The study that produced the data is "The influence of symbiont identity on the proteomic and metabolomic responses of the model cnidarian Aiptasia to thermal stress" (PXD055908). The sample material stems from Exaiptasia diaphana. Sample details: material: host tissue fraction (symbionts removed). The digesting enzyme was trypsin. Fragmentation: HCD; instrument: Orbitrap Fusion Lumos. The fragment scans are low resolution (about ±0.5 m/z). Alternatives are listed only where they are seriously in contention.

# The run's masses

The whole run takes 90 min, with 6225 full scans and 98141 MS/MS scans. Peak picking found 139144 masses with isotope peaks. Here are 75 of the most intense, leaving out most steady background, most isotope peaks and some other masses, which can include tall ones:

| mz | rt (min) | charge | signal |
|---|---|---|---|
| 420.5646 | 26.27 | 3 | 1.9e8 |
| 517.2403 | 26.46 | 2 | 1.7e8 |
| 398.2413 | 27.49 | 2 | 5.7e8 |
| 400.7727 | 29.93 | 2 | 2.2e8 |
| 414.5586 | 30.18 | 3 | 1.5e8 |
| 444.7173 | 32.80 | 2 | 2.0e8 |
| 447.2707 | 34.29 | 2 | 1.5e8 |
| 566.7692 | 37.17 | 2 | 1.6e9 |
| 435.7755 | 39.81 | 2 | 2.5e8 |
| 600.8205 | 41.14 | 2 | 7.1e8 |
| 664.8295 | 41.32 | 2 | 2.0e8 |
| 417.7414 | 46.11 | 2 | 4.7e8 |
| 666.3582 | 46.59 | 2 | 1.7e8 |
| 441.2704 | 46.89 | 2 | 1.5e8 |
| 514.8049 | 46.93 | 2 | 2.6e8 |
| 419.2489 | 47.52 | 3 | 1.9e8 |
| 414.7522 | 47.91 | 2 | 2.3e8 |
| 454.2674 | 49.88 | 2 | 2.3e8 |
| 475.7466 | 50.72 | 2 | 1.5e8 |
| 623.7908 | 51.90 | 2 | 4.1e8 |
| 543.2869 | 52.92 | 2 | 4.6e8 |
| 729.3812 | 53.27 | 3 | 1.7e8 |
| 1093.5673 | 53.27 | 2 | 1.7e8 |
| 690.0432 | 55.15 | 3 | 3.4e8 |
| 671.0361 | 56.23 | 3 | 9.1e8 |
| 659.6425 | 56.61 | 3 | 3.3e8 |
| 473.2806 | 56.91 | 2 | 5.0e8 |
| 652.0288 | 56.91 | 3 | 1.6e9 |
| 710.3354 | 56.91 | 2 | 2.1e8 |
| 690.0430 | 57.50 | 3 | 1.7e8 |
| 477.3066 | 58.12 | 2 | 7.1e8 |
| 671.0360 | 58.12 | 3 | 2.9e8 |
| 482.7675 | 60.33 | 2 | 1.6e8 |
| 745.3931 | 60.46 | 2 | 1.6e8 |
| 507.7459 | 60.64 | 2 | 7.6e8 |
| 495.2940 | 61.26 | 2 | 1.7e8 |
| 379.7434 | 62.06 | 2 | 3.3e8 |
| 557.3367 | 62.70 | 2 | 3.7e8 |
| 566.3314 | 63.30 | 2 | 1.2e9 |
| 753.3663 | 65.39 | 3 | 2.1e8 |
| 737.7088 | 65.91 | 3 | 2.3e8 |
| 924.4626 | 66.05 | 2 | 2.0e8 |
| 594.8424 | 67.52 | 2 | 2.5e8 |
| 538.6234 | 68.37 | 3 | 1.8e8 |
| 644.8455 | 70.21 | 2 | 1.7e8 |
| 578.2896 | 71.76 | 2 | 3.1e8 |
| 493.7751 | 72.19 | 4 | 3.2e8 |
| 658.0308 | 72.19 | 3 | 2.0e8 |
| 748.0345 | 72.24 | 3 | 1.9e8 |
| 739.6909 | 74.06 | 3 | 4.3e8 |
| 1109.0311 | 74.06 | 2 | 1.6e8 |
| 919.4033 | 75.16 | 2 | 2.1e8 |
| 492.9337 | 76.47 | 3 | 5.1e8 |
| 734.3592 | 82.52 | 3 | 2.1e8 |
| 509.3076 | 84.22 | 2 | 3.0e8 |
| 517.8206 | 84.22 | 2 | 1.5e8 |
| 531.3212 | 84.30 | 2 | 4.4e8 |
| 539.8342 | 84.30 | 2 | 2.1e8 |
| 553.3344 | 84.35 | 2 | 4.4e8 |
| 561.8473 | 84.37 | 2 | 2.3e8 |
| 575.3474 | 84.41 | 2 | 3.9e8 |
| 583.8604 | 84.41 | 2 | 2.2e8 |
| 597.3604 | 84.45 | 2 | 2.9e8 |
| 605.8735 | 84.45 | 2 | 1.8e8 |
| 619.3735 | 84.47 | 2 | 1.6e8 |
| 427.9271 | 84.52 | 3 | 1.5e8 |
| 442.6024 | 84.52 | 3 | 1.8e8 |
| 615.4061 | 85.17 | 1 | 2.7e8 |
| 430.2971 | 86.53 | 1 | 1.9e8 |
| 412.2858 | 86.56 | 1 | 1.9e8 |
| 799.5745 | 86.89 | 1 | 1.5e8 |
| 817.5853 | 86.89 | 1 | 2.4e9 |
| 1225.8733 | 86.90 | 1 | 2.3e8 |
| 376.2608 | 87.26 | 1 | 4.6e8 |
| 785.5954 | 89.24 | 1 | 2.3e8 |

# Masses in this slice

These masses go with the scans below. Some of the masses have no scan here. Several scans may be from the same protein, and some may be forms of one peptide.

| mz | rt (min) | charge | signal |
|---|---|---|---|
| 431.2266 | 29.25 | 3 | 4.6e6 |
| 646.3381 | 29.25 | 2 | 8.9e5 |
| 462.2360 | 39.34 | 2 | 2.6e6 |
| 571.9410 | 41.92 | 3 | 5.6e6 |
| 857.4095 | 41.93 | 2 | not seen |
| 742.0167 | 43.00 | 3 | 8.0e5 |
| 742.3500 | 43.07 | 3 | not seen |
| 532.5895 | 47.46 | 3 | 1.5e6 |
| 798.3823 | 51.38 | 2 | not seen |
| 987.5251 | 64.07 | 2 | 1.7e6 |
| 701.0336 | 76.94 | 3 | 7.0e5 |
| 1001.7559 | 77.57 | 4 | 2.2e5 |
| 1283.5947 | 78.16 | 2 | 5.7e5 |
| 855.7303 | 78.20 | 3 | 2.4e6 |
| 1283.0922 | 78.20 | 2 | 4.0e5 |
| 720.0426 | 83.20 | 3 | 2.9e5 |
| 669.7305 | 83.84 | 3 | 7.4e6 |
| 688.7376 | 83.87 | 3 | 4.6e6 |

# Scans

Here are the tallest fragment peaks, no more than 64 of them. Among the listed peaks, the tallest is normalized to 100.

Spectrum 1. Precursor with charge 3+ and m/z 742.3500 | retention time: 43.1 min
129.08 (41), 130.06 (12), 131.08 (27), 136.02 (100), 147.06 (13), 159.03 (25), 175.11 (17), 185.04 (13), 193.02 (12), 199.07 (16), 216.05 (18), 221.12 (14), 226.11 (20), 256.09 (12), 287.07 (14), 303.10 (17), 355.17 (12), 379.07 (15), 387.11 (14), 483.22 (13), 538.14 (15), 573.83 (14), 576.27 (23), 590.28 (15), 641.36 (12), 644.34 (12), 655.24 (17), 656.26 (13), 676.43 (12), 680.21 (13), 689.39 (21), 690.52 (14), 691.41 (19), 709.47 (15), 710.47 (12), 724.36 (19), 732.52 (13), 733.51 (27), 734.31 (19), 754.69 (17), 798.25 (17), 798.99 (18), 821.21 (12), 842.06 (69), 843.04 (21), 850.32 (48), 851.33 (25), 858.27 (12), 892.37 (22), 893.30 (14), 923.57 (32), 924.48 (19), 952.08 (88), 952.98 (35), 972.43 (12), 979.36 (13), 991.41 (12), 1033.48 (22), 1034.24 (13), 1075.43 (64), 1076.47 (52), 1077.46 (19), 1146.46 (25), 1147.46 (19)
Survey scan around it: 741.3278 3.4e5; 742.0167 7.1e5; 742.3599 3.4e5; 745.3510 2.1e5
Best hit: SAYGYSSQAYAPKPYGTEQR isolated at M+1 (99%)
From: Tight junction protein ZO-1-like (A0A913X555)
Assignments:
129.08 41 unknown
130.06 12 unknown
131.08 27 a2
136.02 100 imm. Y
147.06 13 unknown
159.03 25 b2
175.11 17 y1
185.04 13 unknown
193.02 12 unknown
199.07 16 unknown
216.05 18 unknown
221.12 14 unknown
226.11 20 unknown
256.09 12 unknown
287.07 14 unknown
303.10 17 y2
355.17 12 unknown
379.07 15 b4
387.11 14 unknown
483.22 13 unknown
538.14 15 unknown
573.83 14 y10++
576.27 23 unknown
590.28 15 y5
641.36 12 unknown
644.34 12 unknown
655.24 17 y11++
656.26 13 unknown
676.43 12 unknown
680.21 13 unknown
689.39 21 unknown
690.52 14 unknown
691.41 19 unknown
709.47 15 unknown
710.47 12 unknown
724.36 19 unknown
732.52 13 unknown
733.51 27 unknown
734.31 19 unknown
754.69 17 y13++
798.25 17 y14++
798.99 18 unknown
821.21 12 unknown
842.06 69 y15++
843.04 21 unknown
850.32 48 y7
851.33 25 y7 iso1
858.27 12 unknown
892.37 22 unknown
893.30 14 unknown
923.57 32 y16++
924.48 19 unknown
952.08 88 y17++
952.98 35 unknown
972.43 12 unknown
979.36 13 unknown
991.41 12 unknown
1033.48 22 y18++
1034.24 13 unknown
1075.43 64 y9
1076.47 52 y9 iso1
1077.46 19 unknown
1146.46 25 y10
1147.46 19 y10 iso1

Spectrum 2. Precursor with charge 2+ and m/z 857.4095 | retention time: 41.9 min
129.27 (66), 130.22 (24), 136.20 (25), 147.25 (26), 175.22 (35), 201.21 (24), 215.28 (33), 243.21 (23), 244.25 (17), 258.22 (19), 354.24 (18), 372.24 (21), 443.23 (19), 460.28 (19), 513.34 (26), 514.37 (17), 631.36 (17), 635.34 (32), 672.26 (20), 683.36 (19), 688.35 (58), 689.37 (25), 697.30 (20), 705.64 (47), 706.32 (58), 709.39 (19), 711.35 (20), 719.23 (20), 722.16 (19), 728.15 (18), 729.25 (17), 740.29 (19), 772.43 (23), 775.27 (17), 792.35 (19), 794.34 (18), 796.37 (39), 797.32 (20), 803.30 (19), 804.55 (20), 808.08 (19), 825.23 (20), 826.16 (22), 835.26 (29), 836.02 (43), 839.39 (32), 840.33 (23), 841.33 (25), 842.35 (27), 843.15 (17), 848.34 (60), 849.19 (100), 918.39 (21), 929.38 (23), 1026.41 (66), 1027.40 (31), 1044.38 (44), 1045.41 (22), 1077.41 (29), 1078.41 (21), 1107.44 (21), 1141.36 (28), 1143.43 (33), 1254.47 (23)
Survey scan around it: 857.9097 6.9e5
Best hit: STDRLDTESFSNVSR (99%)
From: Tight junction protein ZO-1-like (A0A913X555)
Assignments:
129.27 66 unknown
130.22 24 unknown
136.20 25 unknown
147.25 26 unknown
175.22 35 y1
201.21 24 unknown
215.28 33 unknown
243.21 23 unknown
244.25 17 unknown
258.22 19 unknown
354.24 18 unknown
372.24 21 unknown
443.23 19 b4-NH3
460.28 19 b4
513.34 26 unknown
514.37 17 unknown
631.36 17 unknown
635.34 32 unknown
672.26 20 unknown
683.36 19 unknown
688.35 58 b6
689.37 25 b6 iso1
697.30 20 unknown
705.64 47 unknown
706.32 58 y12++
709.39 19 y6
711.35 20 unknown
719.23 20 unknown
722.16 19 unknown
728.15 18 unknown
729.25 17 unknown
740.29 19 unknown
772.43 23 b7-NH3
775.27 17 unknown
792.35 19 unknown
794.34 18 unknown
796.37 39 y7
797.32 20 y7 iso1
803.30 19 unknown
804.55 20 unknown
808.08 19 unknown
825.23 20 unknown
826.16 22 unknown
835.26 29 unknown
836.02 43 unknown
839.39 32 unknown
840.33 23 unknown
841.33 25 unknown
842.35 27 unknown
843.15 17 unknown
848.34 60 prec-H2O++
849.19 100 prec-NH3++
918.39 21 b8
929.38 23 unknown
1026.41 66 y9
1027.40 31 y9 iso1
1044.38 44 unknown
1045.41 22 unknown
1077.41 29 unknown
1078.41 21 unknown
1107.44 21 unknown
1141.36 28 y10
1143.43 33 unknown
1254.47 23 y11

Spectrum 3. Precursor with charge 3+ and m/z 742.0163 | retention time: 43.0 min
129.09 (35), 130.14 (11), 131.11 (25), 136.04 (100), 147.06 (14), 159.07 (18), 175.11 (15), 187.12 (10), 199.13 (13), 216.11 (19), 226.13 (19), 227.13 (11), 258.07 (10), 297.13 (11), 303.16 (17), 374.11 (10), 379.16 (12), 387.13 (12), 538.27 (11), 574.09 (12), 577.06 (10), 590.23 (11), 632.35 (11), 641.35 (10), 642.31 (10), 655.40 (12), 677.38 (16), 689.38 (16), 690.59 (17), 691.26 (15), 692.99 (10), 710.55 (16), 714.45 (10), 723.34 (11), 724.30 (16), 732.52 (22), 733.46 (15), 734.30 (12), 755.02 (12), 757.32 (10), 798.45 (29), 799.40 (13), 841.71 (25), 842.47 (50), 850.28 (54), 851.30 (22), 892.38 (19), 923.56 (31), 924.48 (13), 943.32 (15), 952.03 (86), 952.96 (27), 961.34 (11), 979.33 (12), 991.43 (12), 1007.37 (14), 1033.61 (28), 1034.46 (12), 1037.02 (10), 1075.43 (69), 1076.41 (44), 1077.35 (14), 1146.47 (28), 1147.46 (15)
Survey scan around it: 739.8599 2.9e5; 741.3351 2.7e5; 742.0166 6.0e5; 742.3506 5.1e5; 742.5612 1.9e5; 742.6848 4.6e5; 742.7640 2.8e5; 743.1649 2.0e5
Best hit: SAYGYSSQAYAPKPYGTEQR (99%)
From: Tight junction protein ZO-1-like (A0A913X555)
Assignments:
129.09 35 unknown
130.14 11 unknown
131.11 25 unknown
136.04 100 imm. Y
147.06 14 unknown
159.07 18 b2
175.11 15 y1
187.12 10 unknown
199.13 13 unknown
216.11 19 unknown
226.13 19 unknown
227.13 11 unknown
258.07 10 unknown
297.13 11 unknown
303.16 17 y2
374.11 10 unknown
379.16 12 b4
387.13 12 unknown
538.27 11 y9++
574.09 12 unknown
577.06 10 unknown
590.23 11 y5
632.35 11 unknown
641.35 10 unknown
642.31 10 unknown
655.40 12 y11++
677.38 16 unknown
689.38 16 unknown
690.59 17 unknown
691.26 15 y12++
692.99 10 unknown
710.55 16 unknown
714.45 10 unknown
723.34 11 unknown
724.30 16 unknown
732.52 22 unknown
733.46 15 unknown
734.30 12 unknown
755.02 12 y13++
757.32 10 unknown
798.45 29 y14++
799.40 13 unknown
841.71 25 unknown
842.47 50 unknown
850.28 54 y7
851.30 22 y7 iso1
892.38 19 unknown
923.56 31 y16++
924.48 13 unknown
943.32 15 unknown
952.03 86 y17++
952.96 27 unknown
961.34 11 b18++ or y8-NH3
979.33 12 unknown
991.43 12 unknown
1007.37 14 unknown
1033.61 28 y18++
1034.46 12 unknown
1037.02 10 unknown
1075.43 69 y9
1076.41 44 y9 iso1
1077.35 14 unknown
1146.47 28 y10
1147.46 15 y10 iso1

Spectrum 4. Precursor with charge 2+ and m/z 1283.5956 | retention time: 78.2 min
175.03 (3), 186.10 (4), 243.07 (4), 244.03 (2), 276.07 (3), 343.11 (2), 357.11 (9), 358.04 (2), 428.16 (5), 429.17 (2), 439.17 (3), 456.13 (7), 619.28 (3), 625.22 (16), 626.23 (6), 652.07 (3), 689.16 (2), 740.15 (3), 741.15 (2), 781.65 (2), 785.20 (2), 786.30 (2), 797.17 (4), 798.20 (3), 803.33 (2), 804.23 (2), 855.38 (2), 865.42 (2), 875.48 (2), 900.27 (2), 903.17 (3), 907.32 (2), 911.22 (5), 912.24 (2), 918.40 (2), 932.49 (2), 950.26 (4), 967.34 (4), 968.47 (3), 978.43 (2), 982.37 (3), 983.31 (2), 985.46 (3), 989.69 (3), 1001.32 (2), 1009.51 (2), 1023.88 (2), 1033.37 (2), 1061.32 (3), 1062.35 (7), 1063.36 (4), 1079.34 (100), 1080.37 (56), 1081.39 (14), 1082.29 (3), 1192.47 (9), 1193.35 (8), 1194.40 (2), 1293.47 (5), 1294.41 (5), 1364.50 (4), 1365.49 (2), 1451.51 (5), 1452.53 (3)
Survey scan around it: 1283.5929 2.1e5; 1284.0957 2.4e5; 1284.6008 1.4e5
Best hit: IENVYSNM(ox)FSATIPANGDWYTR isolated at M+1 (98%)
From: Tight junction protein ZO-1-like (A0A913X555)
Assignments:
175.03 3 y1
186.10 4 unknown
243.07 4 b2
244.03 2 unknown
276.07 3 y2
343.11 2 unknown
357.11 9 b3
358.04 2 b3 iso1
428.16 5 a4
429.17 2 unknown
439.17 3 unknown
456.13 7 b4
619.28 3 b5
625.22 16 y4
626.23 6 y4 iso1
652.07 3 unknown
689.16 2 b6-NH3
740.15 3 y5
741.15 2 unknown
781.65 2 unknown
785.20 2 unknown
786.30 2 unknown
797.17 4 y6
798.20 3 y6 iso1
803.33 2 b7-NH3
804.23 2 unknown
855.38 2 unknown
865.42 2 unknown
875.48 2 unknown
900.27 2 unknown
903.17 3 unknown
907.32 2 unknown
911.22 5 y7
912.24 2 y7 iso1
918.40 2 unknown
932.49 2 unknown
950.26 4 b8-NH3
967.34 4 b8
968.47 3 b8 iso1
978.43 2 unknown
982.37 3 y8
983.31 2 unknown
985.46 3 unknown
989.69 3 unknown
1001.32 2 unknown
1009.51 2 unknown
1023.88 2 unknown
1033.37 2 unknown
1061.32 3 y9-H2O
1062.35 7 y9-NH3
1063.36 4 y9-NH3 iso1
1079.34 100 y9
1080.37 56 y9 iso1
1081.39 14 unknown
1082.29 3 unknown
1192.47 9 y10
1193.35 8 y10 iso1
1194.40 2 unknown
1293.47 5 y11
1294.41 5 y11 iso1
1364.50 4 y12
1365.49 2 y12 iso1
1451.51 5 y13
1452.53 3 y13 iso1

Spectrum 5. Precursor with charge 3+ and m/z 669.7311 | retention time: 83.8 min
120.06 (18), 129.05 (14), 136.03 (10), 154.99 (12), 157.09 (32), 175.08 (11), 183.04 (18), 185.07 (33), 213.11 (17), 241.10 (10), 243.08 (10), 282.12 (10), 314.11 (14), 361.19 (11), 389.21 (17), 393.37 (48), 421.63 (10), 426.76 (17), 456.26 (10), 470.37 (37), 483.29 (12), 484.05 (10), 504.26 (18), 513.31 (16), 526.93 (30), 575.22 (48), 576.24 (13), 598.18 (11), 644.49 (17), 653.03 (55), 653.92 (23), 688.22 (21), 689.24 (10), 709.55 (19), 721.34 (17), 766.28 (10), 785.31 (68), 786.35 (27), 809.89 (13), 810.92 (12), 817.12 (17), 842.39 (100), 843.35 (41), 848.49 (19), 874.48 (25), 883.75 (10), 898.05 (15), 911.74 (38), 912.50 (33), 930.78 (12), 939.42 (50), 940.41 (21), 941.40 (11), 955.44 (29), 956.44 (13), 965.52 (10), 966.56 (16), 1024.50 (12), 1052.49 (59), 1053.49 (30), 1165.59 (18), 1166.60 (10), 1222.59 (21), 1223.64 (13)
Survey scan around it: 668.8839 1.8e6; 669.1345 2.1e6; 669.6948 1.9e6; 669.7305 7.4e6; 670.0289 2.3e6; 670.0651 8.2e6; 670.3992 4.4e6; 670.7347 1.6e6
Best hit: SPGFVRPVVLLGPIADITR (99%)
From: Tight junction protein ZO-1-like (A0A913X555)
Assignments:
120.06 18 imm. F
129.05 14 unknown
136.03 10 unknown
154.99 12 unknown
157.09 32 y1-H2O or a2
175.08 11 y1
183.04 18 unknown
185.07 33 b2
213.11 17 unknown
241.10 10 unknown
243.08 10 unknown
282.12 10 unknown
314.11 14 unknown
361.19 11 unknown
389.21 17 y3
393.37 48 y7++
421.63 10 y8++
426.76 17 unknown
456.26 10 unknown
470.37 37 b9++
483.29 12 unknown
484.05 10 unknown
504.26 18 y4
513.31 16 unknown
526.93 30 b10++
575.22 48 y5
576.24 13 y5 iso1
598.18 11 unknown
644.49 17 unknown
653.03 55 unknown
653.92 23 unknown
688.22 21 y6
689.24 10 y6 iso1
709.55 19 unknown
721.34 17 unknown
766.28 10 unknown
785.31 68 y7
786.35 27 y7 iso1
809.89 13 b16++ or y15++
810.92 12 unknown
817.12 17 unknown
842.39 100 y8
843.35 41 y8 iso1
848.49 19 unknown
874.48 25 unknown
883.75 10 y16++
898.05 15 unknown
911.74 38 y17++
912.50 33 unknown
930.78 12 unknown
939.42 50 b9
940.41 21 b9 iso1
941.40 11 unknown
955.44 29 y9
956.44 13 y9 iso1
965.52 10 unknown
966.56 16 unknown
1024.50 12 unknown
1052.49 59 b10
1053.49 30 b10 iso1
1165.59 18 b11
1166.60 10 b11 iso1
1222.59 21 b12
1223.64 13 b12 iso1

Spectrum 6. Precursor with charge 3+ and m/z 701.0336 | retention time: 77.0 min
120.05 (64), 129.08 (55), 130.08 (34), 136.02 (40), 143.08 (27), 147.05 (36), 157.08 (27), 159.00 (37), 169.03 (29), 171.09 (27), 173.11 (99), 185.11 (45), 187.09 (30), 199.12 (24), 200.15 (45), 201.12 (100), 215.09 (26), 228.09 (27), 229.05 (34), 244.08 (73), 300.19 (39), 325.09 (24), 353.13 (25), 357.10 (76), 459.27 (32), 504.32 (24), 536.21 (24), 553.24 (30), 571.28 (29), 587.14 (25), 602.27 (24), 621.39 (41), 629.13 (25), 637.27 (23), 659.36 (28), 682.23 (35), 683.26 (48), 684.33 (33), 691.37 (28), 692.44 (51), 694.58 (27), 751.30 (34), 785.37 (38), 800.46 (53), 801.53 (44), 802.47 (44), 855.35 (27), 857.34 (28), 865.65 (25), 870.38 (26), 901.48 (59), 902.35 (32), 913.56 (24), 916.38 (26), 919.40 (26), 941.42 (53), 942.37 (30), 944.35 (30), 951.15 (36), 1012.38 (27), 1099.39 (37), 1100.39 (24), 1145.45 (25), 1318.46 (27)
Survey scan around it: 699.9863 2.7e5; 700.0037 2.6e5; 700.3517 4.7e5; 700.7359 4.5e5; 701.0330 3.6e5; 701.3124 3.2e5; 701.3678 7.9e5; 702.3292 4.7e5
Best hit: SLVAQTIAAFSAASTDKYEK (99%)
From: Epidermal growth factor receptor kinase substrate 8 (A0A913XRS8)
Assignments:
120.05 64 imm. F
129.08 55 y1-H2O
130.08 34 unknown
136.02 40 imm. Y
143.08 27 unknown
147.05 36 y1
157.08 27 unknown
159.00 37 unknown
169.03 29 unknown
171.09 27 unknown
173.11 99 a2
185.11 45 unknown
187.09 30 unknown
199.12 24 unknown
200.15 45 unknown
201.12 100 b2
215.09 26 unknown
228.09 27 unknown
229.05 34 unknown
244.08 73 unknown
300.19 39 b3
325.09 24 unknown
353.13 25 b4-H2O
357.10 76 unknown
459.27 32 unknown
504.32 24 unknown
536.21 24 b11-H2O++
553.24 30 unknown
571.28 29 unknown
587.14 25 unknown
602.27 24 unknown
621.39 41 unknown
629.13 25 unknown
637.27 23 unknown
659.36 28 y12++
682.23 35 y5
683.26 48 unknown
684.33 33 unknown
691.37 28 unknown
692.44 51 unknown
694.58 27 unknown
751.30 34 y14++
785.37 38 unknown
800.46 53 unknown
801.53 44 unknown
802.47 44 unknown
855.35 27 b9
857.34 28 unknown
865.65 25 unknown
870.38 26 y7
901.48 59 y17++
902.35 32 unknown
913.56 24 b18++
916.38 26 unknown
919.40 26 unknown
941.42 53 y8
942.37 30 y8 iso1
944.35 30 unknown
951.15 36 y18++
1012.38 27 y9
1099.39 37 y10
1100.39 24 y10 iso1
1145.45 25 unknown
1318.46 27 unknown

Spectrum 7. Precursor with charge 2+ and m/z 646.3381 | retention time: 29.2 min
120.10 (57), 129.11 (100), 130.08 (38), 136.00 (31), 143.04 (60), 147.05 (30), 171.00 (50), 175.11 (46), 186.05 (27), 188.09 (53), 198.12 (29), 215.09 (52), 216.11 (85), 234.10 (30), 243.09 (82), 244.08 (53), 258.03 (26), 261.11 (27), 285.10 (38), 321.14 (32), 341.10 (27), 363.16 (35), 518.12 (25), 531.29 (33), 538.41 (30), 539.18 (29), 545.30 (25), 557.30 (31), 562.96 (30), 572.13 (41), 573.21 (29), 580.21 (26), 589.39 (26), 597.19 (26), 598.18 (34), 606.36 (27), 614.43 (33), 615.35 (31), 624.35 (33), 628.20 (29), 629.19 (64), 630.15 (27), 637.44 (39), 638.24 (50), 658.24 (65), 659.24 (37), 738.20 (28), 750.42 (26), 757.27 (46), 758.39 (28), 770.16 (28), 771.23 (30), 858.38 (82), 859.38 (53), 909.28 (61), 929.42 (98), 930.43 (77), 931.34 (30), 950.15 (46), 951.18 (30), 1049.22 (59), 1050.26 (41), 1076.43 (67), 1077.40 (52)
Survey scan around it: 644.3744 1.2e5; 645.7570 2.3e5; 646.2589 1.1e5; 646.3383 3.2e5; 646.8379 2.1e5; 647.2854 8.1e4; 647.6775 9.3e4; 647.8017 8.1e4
Best hit: NTFATVTHVSSK (99%)
From: Tight junction protein ZO-1-like (A0A913X555)
Assignments:
120.10 57 imm. F
129.11 100 unknown
130.08 38 unknown
136.00 31 unknown
143.04 60 unknown
147.05 30 y1
171.00 50 unknown
175.11 46 unknown
186.05 27 unknown
188.09 53 a2
198.12 29 b2-H2O
215.09 52 unknown
216.11 85 b2
234.10 30 y2
243.09 82 unknown
244.08 53 unknown
258.03 26 unknown
261.11 27 unknown
285.10 38 unknown
321.14 32 y3
341.10 27 unknown
363.16 35 b3
518.12 25 b5-NH3
531.29 33 unknown
538.41 30 unknown
539.18 29 unknown
545.30 25 unknown
557.30 31 y5
562.96 30 unknown
572.13 41 unknown
573.21 29 unknown
580.21 26 y11-H2O++
589.39 26 y11++
597.19 26 unknown
598.18 34 unknown
606.36 27 unknown
614.43 33 unknown
615.35 31 unknown
624.35 33 unknown
628.20 29 unknown
629.19 64 unknown
630.15 27 unknown
637.44 39 prec-H2O++
638.24 50 unknown
658.24 65 y6
659.24 37 y6 iso1
738.20 28 unknown
750.42 26 unknown
757.27 46 y7
758.39 28 y7 iso1
770.16 28 unknown
771.23 30 unknown
858.38 82 y8
859.38 53 y8 iso1
909.28 61 unknown
929.42 98 y9
930.43 77 unknown
931.34 30 unknown
950.15 46 unknown
951.18 30 unknown
1049.22 59 unknown
1050.26 41 unknown
1076.43 67 y10
1077.40 52 y10 iso1

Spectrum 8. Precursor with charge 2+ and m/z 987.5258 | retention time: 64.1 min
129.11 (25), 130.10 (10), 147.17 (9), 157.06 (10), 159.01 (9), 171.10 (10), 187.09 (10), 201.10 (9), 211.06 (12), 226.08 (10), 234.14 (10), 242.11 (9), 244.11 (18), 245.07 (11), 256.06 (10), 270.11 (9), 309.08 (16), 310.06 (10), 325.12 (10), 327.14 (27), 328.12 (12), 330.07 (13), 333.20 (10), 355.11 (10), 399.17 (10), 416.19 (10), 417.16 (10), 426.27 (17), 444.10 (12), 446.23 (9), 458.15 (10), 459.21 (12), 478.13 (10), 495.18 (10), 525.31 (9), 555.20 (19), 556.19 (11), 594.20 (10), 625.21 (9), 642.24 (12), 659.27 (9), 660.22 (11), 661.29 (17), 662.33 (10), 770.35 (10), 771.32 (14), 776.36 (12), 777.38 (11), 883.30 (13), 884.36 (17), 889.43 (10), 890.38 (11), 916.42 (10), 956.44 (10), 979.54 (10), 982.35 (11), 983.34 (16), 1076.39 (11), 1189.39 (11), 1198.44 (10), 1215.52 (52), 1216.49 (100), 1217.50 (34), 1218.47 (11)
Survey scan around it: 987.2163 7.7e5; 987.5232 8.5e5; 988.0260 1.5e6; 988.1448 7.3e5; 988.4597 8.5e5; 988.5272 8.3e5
Best hit: GVSTVESVPTQLDSQIVSK (99%)
From: Saccharopine dehydrogenase NADP binding domain-containing protein (A0A913Y7T0)
Assignments:
129.11 25 a2 or y1-H2O
130.10 10 unknown
147.17 9 y1
157.06 10 b2
159.01 9 unknown
171.10 10 unknown
187.09 10 unknown
201.10 9 unknown
211.06 12 unknown
226.08 10 b3-H2O
234.14 10 y2
242.11 9 unknown
244.11 18 b3
245.07 11 unknown
256.06 10 unknown
270.11 9 unknown
309.08 16 unknown
310.06 10 unknown
325.12 10 unknown
327.14 27 b4-H2O
328.12 12 unknown
330.07 13 unknown
333.20 10 y3
355.11 10 unknown
399.17 10 unknown
416.19 10 a5
417.16 10 unknown
426.27 17 unknown
444.10 12 b5
446.23 9 y4
458.15 10 unknown
459.21 12 unknown
478.13 10 unknown
495.18 10 unknown
525.31 9 unknown
555.20 19 b6-H2O
556.19 11 unknown
594.20 10 unknown
625.21 9 unknown
642.24 12 b7-H2O
659.27 9 unknown
660.22 11 b7
661.29 17 y6
662.33 10 unknown
770.35 10 unknown
771.32 14 unknown
776.36 12 y7
777.38 11 unknown
883.30 13 unknown
884.36 17 unknown
889.43 10 y8
890.38 11 unknown
916.42 10 unknown
956.44 10 unknown
979.54 10 unknown
982.35 11 unknown
983.34 16 unknown
1076.39 11 unknown
1189.39 11 unknown
1198.44 10 unknown
1215.52 52 y11
1216.49 100 unknown
1217.50 34 unknown
1218.47 11 unknown

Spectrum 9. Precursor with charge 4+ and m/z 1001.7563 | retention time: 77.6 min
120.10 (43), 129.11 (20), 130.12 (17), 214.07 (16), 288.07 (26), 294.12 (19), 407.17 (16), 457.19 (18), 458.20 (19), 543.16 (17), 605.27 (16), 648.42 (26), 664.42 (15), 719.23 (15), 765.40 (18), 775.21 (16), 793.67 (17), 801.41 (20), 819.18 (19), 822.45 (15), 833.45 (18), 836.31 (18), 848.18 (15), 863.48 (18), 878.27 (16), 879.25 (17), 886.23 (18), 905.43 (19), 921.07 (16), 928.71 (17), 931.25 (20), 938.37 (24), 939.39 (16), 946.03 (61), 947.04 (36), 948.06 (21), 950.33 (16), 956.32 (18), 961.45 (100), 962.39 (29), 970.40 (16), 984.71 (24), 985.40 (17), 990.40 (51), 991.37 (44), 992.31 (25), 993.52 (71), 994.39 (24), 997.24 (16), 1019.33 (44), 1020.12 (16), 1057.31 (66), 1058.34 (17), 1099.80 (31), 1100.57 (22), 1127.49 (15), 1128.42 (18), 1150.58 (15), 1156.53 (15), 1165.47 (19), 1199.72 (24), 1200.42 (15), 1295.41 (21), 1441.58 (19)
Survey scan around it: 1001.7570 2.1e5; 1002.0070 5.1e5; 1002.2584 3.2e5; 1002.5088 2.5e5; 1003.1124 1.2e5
Best hit: GTFTSEGGVLSSPETGVSIH(cam)IPQGAIEPNKEQEIYFK (65%) or GTFTSEGGVLSSPE(cam)TGVSIHIPQGAIEPNKEQEIYFK (5%)
From: Tight junction protein ZO-1-like (A0A913X555), if the peptide is right
Assignments (first sequence):
120.10 43 imm. F
129.11 20 y1-H2O
130.12 17 unknown
214.07 16 unknown
288.07 26 b3-H2O
294.12 19 y2
407.17 16 b4
457.19 18 y3
458.20 19 unknown
543.16 17 unknown
605.27 16 b6-H2O
648.42 26 y10++
664.42 15 unknown
719.23 15 b8-H2O
765.40 18 unknown
775.21 16 unknown
793.67 17 unknown
801.41 20 unknown
819.18 19 unknown
822.45 15 unknown
833.45 18 y14++ or y21+++
836.31 18 b9
848.18 15 unknown
863.48 18 unknown
878.27 16 unknown
879.25 17 unknown
886.23 18 unknown
905.43 19 unknown
921.07 16 unknown
928.71 17 unknown
931.25 20 unknown
938.37 24 y7-H2O
939.39 16 y7-H2O iso1
946.03 61 y16++
947.04 36 unknown
948.06 21 unknown
950.33 16 unknown
956.32 18 y7
961.45 100 y25+++
962.39 29 unknown
970.40 16 unknown
984.71 24 unknown
985.40 17 unknown
990.40 51 y26+++
991.37 44 unknown
992.31 25 unknown
993.52 71 unknown
994.39 24 unknown
997.24 16 unknown
1019.33 44 y27+++
1020.12 16 unknown
1057.31 66 b21++ or y28+++
1058.34 17 unknown
1099.80 31 y18++
1100.57 22 unknown
1127.49 15 unknown
1128.42 18 unknown
1150.58 15 unknown
1156.53 15 y19++
1165.47 19 unknown
1199.72 24 y20++
1200.42 15 unknown
1295.41 21 unknown
1441.58 19 y25++

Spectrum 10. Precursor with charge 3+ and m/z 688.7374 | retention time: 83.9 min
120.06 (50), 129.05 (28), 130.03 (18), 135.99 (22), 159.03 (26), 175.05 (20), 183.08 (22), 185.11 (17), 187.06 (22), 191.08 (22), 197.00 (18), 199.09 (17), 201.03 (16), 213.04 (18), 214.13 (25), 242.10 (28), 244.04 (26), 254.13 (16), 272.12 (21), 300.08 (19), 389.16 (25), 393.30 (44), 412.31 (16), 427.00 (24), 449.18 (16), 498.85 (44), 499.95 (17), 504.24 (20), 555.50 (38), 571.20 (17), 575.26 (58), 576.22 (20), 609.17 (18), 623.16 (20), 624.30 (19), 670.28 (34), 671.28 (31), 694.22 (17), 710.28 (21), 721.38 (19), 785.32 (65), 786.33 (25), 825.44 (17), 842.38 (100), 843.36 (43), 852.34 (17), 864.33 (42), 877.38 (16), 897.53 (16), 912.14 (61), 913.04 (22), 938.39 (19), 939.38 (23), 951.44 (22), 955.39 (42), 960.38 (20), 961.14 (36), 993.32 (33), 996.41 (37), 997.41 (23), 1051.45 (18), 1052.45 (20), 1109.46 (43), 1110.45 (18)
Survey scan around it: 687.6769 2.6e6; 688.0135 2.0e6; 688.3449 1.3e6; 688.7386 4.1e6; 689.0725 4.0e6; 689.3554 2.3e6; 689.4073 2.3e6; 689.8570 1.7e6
Best hit: (cam)-SPGFVRPVVLLGPIADITR (30%)
From: Tight junction protein ZO-1-like (A0A913X555), if the peptide is right
Assignments:
120.06 50 imm. F
129.05 28 unknown
130.03 18 unknown
135.99 22 unknown
159.03 26 unknown
175.05 20 y1
183.08 22 unknown
185.11 17 unknown
187.06 22 unknown
191.08 22 unknown
197.00 18 unknown
199.09 17 unknown
201.03 16 unknown
213.04 18 unknown
214.13 25 a2
242.10 28 b2
244.04 26 unknown
254.13 16 unknown
272.12 21 unknown
300.08 19 unknown
389.16 25 y3
393.30 44 y7++
412.31 16 unknown
427.00 24 unknown
449.18 16 b8++
498.85 44 b9++
499.95 17 unknown
504.24 20 y4
555.50 38 b10++
571.20 17 unknown
575.26 58 y5
576.22 20 y5 iso1
609.17 18 unknown
623.16 20 unknown
624.30 19 unknown
670.28 34 unknown
671.28 31 unknown
694.22 17 unknown
710.28 21 unknown
721.38 19 unknown
785.32 65 y7
786.33 25 y7 iso1
825.44 17 y8-NH3
842.38 100 y8
843.36 43 y8 iso1
852.34 17 unknown
864.33 42 unknown
877.38 16 unknown
897.53 16 b8
912.14 61 y17++
913.04 22 unknown
938.39 19 unknown
939.38 23 unknown
951.44 22 unknown
955.39 42 y9
960.38 20 y18++
961.14 36 unknown
993.32 33 unknown
996.41 37 b9
997.41 23 b9 iso1
1051.45 18 unknown
1052.45 20 unknown
1109.46 43 b10
1110.45 18 b10 iso1

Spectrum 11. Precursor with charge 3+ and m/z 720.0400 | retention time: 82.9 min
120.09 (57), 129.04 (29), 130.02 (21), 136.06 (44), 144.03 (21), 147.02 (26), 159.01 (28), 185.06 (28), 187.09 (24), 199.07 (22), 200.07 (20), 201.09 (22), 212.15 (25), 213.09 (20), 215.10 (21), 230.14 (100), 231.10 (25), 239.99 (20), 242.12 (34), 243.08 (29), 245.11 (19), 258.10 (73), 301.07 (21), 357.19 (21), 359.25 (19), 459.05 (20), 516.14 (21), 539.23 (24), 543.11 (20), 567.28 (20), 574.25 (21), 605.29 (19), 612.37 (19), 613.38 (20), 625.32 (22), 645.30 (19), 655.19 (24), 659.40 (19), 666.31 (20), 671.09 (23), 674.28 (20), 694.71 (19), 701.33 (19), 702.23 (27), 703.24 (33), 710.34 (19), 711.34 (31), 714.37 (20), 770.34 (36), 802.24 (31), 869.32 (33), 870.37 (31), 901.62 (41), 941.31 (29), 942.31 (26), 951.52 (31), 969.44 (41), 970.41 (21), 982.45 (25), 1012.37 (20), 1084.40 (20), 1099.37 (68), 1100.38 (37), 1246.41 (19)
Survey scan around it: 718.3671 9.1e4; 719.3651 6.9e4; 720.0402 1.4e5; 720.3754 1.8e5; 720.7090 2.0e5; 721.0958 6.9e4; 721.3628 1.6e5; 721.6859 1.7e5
Against scan 6, the neutral mass is about 57.02 Da heavier. Recurring here: scan 6's y1, y7, y8, y9, y10, y12++ and y17++. Shifted by that mass: scan 6's b2 to 258.10, b3 to 357.19.
Best hit: (cam)-SLVAQTIAAFSAASTDKYEK (65%)
From: Epidermal growth factor receptor kinase substrate 8 (A0A913XRS8), if the peptide is right
Assignments:
120.09 57 imm. F
129.04 29 y1-H2O
130.02 21 unknown
136.06 44 imm. Y
144.03 21 unknown
147.02 26 y1
159.01 28 unknown
185.06 28 unknown
187.09 24 unknown
199.07 22 unknown
200.07 20 unknown
201.09 22 unknown
212.15 25 unknown
213.09 20 unknown
215.10 21 unknown
230.14 100 a2
231.10 25 unknown
239.99 20 b2-H2O
242.12 34 unknown
243.08 29 unknown
245.11 19 unknown
258.10 73 b2
301.07 21 unknown
357.19 21 b3
359.25 19 unknown
459.05 20 unknown
516.14 21 unknown
539.23 24 b5-NH3
543.11 20 unknown
567.28 20 y4
574.25 21 b11++
605.29 19 unknown
612.37 19 unknown
613.38 20 unknown
625.32 22 unknown
645.30 19 b13++
655.19 24 unknown
659.40 19 y12++
666.31 20 unknown
671.09 23 unknown
674.28 20 unknown
694.71 19 y13++
701.33 19 unknown
702.23 27 unknown
703.24 33 unknown
710.34 19 unknown
711.34 31 unknown
714.37 20 unknown
770.34 36 b7
802.24 31 y15++
869.32 33 unknown
870.37 31 y7
901.62 41 y17++
941.31 29 y8
942.31 26 unknown
951.52 31 unknown
969.44 41 unknown
970.41 21 unknown
982.45 25 unknown
1012.37 20 y9
1084.40 20 unknown
1099.37 68 y10
1100.38 37 y10 iso1
1246.41 19 y11

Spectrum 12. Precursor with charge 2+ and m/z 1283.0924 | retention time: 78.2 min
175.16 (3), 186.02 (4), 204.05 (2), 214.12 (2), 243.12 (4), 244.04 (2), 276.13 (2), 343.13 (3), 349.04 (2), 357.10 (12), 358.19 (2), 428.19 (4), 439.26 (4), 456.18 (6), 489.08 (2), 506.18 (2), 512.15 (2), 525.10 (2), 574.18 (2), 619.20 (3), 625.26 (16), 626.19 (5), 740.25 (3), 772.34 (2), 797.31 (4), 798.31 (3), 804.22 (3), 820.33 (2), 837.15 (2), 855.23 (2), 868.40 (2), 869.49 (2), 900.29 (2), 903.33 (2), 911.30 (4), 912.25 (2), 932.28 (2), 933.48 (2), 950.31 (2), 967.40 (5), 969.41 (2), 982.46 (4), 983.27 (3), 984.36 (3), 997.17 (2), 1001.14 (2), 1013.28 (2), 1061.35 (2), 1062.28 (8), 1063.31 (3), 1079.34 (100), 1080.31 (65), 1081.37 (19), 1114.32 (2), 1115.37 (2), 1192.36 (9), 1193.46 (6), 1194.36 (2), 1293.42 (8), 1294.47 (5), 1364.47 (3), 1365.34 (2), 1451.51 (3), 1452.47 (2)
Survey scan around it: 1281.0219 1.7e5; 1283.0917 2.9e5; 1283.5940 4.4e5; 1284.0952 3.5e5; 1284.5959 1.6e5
Best hit: IENVYSNM(ox)FSATIPANGDWYTR (99%)
From: Tight junction protein ZO-1-like (A0A913X555)
Assignments:
175.16 3 y1
186.02 4 unknown
204.05 2 unknown
214.12 2 unknown
243.12 4 b2
244.04 2 unknown
276.13 2 y2
343.13 3 unknown
349.04 2 unknown
357.10 12 b3
358.19 2 b3 iso1
428.19 4 a4
439.26 4 unknown
456.18 6 b4
489.08 2 unknown
506.18 2 unknown
512.15 2 unknown
525.10 2 unknown
574.18 2 unknown
619.20 3 b5
625.26 16 y4
626.19 5 y4 iso1
740.25 3 y5
772.34 2 unknown
797.31 4 y6
798.31 3 y6 iso1
804.22 3 unknown
820.33 2 b7
837.15 2 unknown
855.23 2 unknown
868.40 2 unknown
869.49 2 unknown
900.29 2 unknown
903.33 2 unknown
911.30 4 y7
912.25 2 y7 iso1
932.28 2 unknown
933.48 2 unknown
950.31 2 b8-NH3
967.40 5 b8
969.41 2 unknown
982.46 4 y8
983.27 3 y8 iso1
984.36 3 unknown
997.17 2 unknown
1001.14 2 unknown
1013.28 2 unknown
1061.35 2 y9-H2O
1062.28 8 unknown
1063.31 3 unknown
1079.34 100 y9
1080.31 65 y9 iso1
1081.37 19 unknown
1114.32 2 unknown
1115.37 2 unknown
1192.36 9 y10
1193.46 6 y10 iso1
1194.36 2 unknown
1293.42 8 y11
1294.47 5 y11 iso1
1364.47 3 y12
1365.34 2 y12 iso1
1451.51 3 y13
1452.47 2 y13 iso1

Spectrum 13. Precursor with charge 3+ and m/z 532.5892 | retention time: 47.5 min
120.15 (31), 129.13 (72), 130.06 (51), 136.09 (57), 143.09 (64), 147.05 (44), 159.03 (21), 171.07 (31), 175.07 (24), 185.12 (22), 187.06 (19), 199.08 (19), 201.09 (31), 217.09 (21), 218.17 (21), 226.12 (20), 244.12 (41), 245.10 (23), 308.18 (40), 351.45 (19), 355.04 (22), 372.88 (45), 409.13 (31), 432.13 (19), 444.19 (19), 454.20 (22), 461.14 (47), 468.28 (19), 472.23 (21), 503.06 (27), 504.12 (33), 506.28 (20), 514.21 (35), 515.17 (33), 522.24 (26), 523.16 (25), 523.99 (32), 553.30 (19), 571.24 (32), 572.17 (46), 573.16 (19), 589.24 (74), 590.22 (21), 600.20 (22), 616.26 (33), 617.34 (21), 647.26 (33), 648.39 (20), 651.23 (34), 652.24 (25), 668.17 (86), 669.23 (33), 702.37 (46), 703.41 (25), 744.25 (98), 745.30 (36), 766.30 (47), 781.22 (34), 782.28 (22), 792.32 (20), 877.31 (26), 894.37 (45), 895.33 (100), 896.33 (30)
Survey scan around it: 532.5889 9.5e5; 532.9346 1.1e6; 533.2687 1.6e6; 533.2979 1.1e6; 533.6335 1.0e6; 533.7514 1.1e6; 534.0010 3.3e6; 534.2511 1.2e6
Best hit: H(cam)C(cam)VVDIAPDEVER (55%) or (cam)-HC(cam)VVDIAPDEVER (30%)
From: Tight junction protein ZO-1-like (A0A913X555)
Assignments (first sequence):
120.15 31 unknown
129.13 72 unknown
130.06 51 unknown
136.09 57 unknown
143.09 64 unknown
147.05 44 unknown
159.03 21 unknown
171.07 31 unknown
175.07 24 y1
185.12 22 unknown
187.06 19 unknown
199.08 19 unknown
201.09 31 unknown
217.09 21 unknown
218.17 21 unknown
226.12 20 unknown
244.12 41 unknown
245.10 23 unknown
308.18 40 unknown
351.45 19 unknown
355.04 22 b2
372.88 45 y6++
409.13 31 unknown
432.13 19 unknown
444.19 19 unknown
454.20 22 b3
461.14 47 unknown
468.28 19 unknown
472.23 21 unknown
503.06 27 unknown
504.12 33 unknown
506.28 20 unknown
514.21 35 unknown
515.17 33 unknown
522.24 26 y9++
523.16 25 unknown
523.99 32 unknown
553.30 19 b4
571.24 32 unknown
572.17 46 y10++
573.16 19 unknown
589.24 74 unknown
590.22 21 unknown
600.20 22 unknown
616.26 33 unknown
617.34 21 unknown
647.26 33 y5
648.39 20 unknown
651.23 34 unknown
652.24 25 unknown
668.17 86 b5
669.23 33 b5 iso1
702.37 46 unknown
703.41 25 unknown
744.25 98 y6
745.30 36 y6 iso1
766.30 47 unknown
781.22 34 b6
782.28 22 b6 iso1
792.32 20 unknown
877.31 26 unknown
894.37 45 unknown
895.33 100 unknown
896.33 30 unknown

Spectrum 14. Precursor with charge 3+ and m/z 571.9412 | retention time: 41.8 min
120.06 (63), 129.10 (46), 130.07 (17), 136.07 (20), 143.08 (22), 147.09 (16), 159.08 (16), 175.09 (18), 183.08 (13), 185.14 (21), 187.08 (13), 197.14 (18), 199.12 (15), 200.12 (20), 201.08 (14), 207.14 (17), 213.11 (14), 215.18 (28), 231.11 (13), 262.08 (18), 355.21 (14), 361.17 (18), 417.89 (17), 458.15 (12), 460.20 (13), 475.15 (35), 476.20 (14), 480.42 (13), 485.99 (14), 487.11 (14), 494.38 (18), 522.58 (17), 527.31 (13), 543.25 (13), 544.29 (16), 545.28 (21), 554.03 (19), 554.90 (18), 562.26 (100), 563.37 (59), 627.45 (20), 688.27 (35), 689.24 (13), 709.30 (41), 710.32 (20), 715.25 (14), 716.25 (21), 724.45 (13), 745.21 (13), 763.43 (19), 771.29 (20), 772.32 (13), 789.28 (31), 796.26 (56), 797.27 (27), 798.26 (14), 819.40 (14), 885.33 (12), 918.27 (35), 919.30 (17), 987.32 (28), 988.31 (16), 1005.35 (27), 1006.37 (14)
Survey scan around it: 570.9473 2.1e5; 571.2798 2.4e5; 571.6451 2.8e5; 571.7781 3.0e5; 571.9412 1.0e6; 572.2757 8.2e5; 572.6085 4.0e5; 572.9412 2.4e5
Same neutral mass as scan 2, in a different charge state and at about the same time. The peaks in common include scan 2's b6, b8, y1, y6 and y7.
Best hit: STDRLDTESFSNVSR (99%)
From: Tight junction protein ZO-1-like (A0A913X555)
Assignments:
120.06 63 imm. F
129.10 46 unknown
130.07 17 unknown
136.07 20 unknown
143.08 22 unknown
147.09 16 unknown
159.08 16 unknown
175.09 18 y1
183.08 13 unknown
185.14 21 unknown
187.08 13 unknown
197.14 18 unknown
199.12 15 unknown
200.12 20 unknown
201.08 14 unknown
207.14 17 unknown
213.11 14 unknown
215.18 28 unknown
231.11 13 unknown
262.08 18 y2
355.21 14 y6++
361.17 18 y3
417.89 17 unknown
458.15 12 y4-NH3
460.20 13 b4 or b8++
475.15 35 y4
476.20 14 y4 iso1
480.42 13 unknown
485.99 14 unknown
487.11 14 unknown
494.38 18 unknown
522.58 17 unknown
527.31 13 unknown
543.25 13 unknown
544.29 16 unknown
545.28 21 unknown
554.03 19 unknown
554.90 18 unknown
562.26 100 y5
563.37 59 unknown
627.45 20 unknown
688.27 35 b6
689.24 13 b6 iso1
709.30 41 y6
710.32 20 y6 iso1
715.25 14 unknown
716.25 21 unknown
724.45 13 unknown
745.21 13 unknown
763.43 19 y13++
771.29 20 b7-H2O
772.32 13 b7-H2O iso1
789.28 31 b7
796.26 56 y7
797.27 27 y7 iso1
798.26 14 unknown
819.40 14 unknown
885.33 12 unknown
918.27 35 b8
919.30 17 b8 iso1
987.32 28 b9-H2O
988.31 16 b9-H2O iso1
1005.35 27 b9
1006.37 14 b9 iso1

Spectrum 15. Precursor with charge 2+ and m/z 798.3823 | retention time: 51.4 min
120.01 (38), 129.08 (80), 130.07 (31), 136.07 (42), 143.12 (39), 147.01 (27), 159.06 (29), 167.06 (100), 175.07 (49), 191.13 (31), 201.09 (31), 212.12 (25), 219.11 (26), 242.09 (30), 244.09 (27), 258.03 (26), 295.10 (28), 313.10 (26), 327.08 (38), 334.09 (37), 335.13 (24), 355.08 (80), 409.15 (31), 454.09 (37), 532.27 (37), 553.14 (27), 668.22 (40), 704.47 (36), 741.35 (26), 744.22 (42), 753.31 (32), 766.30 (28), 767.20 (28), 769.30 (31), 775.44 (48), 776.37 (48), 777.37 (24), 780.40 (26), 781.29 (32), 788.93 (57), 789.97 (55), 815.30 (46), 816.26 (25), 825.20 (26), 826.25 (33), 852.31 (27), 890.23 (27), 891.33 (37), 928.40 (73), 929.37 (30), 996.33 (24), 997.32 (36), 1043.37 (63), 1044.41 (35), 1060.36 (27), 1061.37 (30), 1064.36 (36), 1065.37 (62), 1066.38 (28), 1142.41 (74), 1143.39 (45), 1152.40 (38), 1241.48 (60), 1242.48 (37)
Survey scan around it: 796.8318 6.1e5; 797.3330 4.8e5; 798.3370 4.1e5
Best hit: H(cam)C(cam)VVDIAPDEVER (55%) or (cam)-HC(cam)VVDIAPDEVER (30%)
From: Tight junction protein ZO-1-like (A0A913X555)
Assignments (first sequence):
120.01 38 unknown
129.08 80 unknown
130.07 31 unknown
136.07 42 unknown
143.12 39 unknown
147.01 27 unknown
159.06 29 unknown
167.06 100 a1
175.07 49 y1
191.13 31 unknown
201.09 31 unknown
212.12 25 unknown
219.11 26 unknown
242.09 30 unknown
244.09 27 unknown
258.03 26 unknown
295.10 28 unknown
313.10 26 unknown
327.08 38 a2
334.09 37 unknown
335.13 24 unknown
355.08 80 b2
409.15 31 unknown
454.09 37 b3
532.27 37 y4
553.14 27 b4
668.22 40 b5
704.47 36 unknown
741.35 26 unknown
744.22 42 y6
753.31 32 unknown
766.30 28 unknown
767.20 28 unknown
769.30 31 unknown
775.44 48 unknown
776.37 48 unknown
777.37 24 unknown
780.40 26 unknown
781.29 32 b6
788.93 57 unknown
789.97 55 unknown
815.30 46 y7
816.26 25 y7 iso1
825.20 26 unknown
826.25 33 unknown
852.31 27 b7
890.23 27 unknown
891.33 37 unknown
928.40 73 y8
929.37 30 y8 iso1
996.33 24 unknown
997.32 36 unknown
1043.37 63 y9
1044.41 35 y9 iso1
1060.36 27 unknown
1061.37 30 unknown
1064.36 36 b9
1065.37 62 unknown
1066.38 28 unknown
1142.41 74 y10
1143.39 45 y10 iso1
1152.40 38 unknown
1241.48 60 y11
1242.48 37 y11 iso1

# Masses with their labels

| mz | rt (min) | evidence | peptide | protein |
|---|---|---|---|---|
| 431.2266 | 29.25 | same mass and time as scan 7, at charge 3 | NTFATVTHVSSK | Tight junction protein ZO-1-like (A0A913X555) |
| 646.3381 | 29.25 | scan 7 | NTFATVTHVSSK | Tight junction protein ZO-1-like (A0A913X555) |
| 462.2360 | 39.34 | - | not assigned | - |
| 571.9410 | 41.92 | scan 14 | STDRLDTESFSNVSR | Tight junction protein ZO-1-like (A0A913X555) |
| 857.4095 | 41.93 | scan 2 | STDRLDTESFSNVSR | Tight junction protein ZO-1-like (A0A913X555) |
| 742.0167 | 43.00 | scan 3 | SAYGYSSQAYAPKPYGTEQR | Tight junction protein ZO-1-like (A0A913X555) |
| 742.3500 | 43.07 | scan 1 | SAYGYSSQAYAPKPYGTEQR isolated at M+1 | Tight junction protein ZO-1-like (A0A913X555) |
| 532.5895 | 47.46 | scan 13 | H(cam)C(cam)VVDIAPDEVER (site uncertain) | Tight junction protein ZO-1-like (A0A913X555) |
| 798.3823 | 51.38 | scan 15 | H(cam)C(cam)VVDIAPDEVER (site uncertain) | Tight junction protein ZO-1-like (A0A913X555) |
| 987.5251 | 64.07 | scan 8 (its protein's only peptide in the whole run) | GVSTVESVPTQLDSQIVSK | Saccharopine dehydrogenase NADP binding domain-containing protein (A0A913Y7T0) (rests on one peptide) |
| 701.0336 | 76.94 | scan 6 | SLVAQTIAAFSAASTDKYEK | Epidermal growth factor receptor kinase substrate 8 (A0A913XRS8) |
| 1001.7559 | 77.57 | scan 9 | GTFTSEGGVLSSPETGVSIH(cam)IPQGAIEPNKEQEIYFK (uncertain) | Tight junction protein ZO-1-like (A0A913X555), if the peptide is right |
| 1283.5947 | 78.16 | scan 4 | IENVYSNM(ox)FSATIPANGDWYTR isolated at M+1 | Tight junction protein ZO-1-like (A0A913X555) |
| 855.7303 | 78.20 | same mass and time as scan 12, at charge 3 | IENVYSNM(ox)FSATIPANGDWYTR | Tight junction protein ZO-1-like (A0A913X555) |
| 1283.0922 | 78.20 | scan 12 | IENVYSNM(ox)FSATIPANGDWYTR | Tight junction protein ZO-1-like (A0A913X555) |
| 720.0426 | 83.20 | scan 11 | (cam)-SLVAQTIAAFSAASTDKYEK (uncertain) | Epidermal growth factor receptor kinase substrate 8 (A0A913XRS8), if the peptide is right |
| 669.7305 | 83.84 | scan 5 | SPGFVRPVVLLGPIADITR | Tight junction protein ZO-1-like (A0A913X555) |
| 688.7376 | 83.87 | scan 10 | (cam)-SPGFVRPVVLLGPIADITR (only a guess) | Tight junction protein ZO-1-like (A0A913X555), if the peptide is right |

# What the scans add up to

- Scans 1, 2, 3, 4, 5, 7, 12, 13, 14 and 15: 6 peptides of Tight junction protein ZO-1-like (A0A913X555). These scans cover residues 876-890, 904-922, 972-984, 1029-1050, 1421-1432 and 1486-1505 of its 1708 residues. Scans 9 and 10 may belong here too.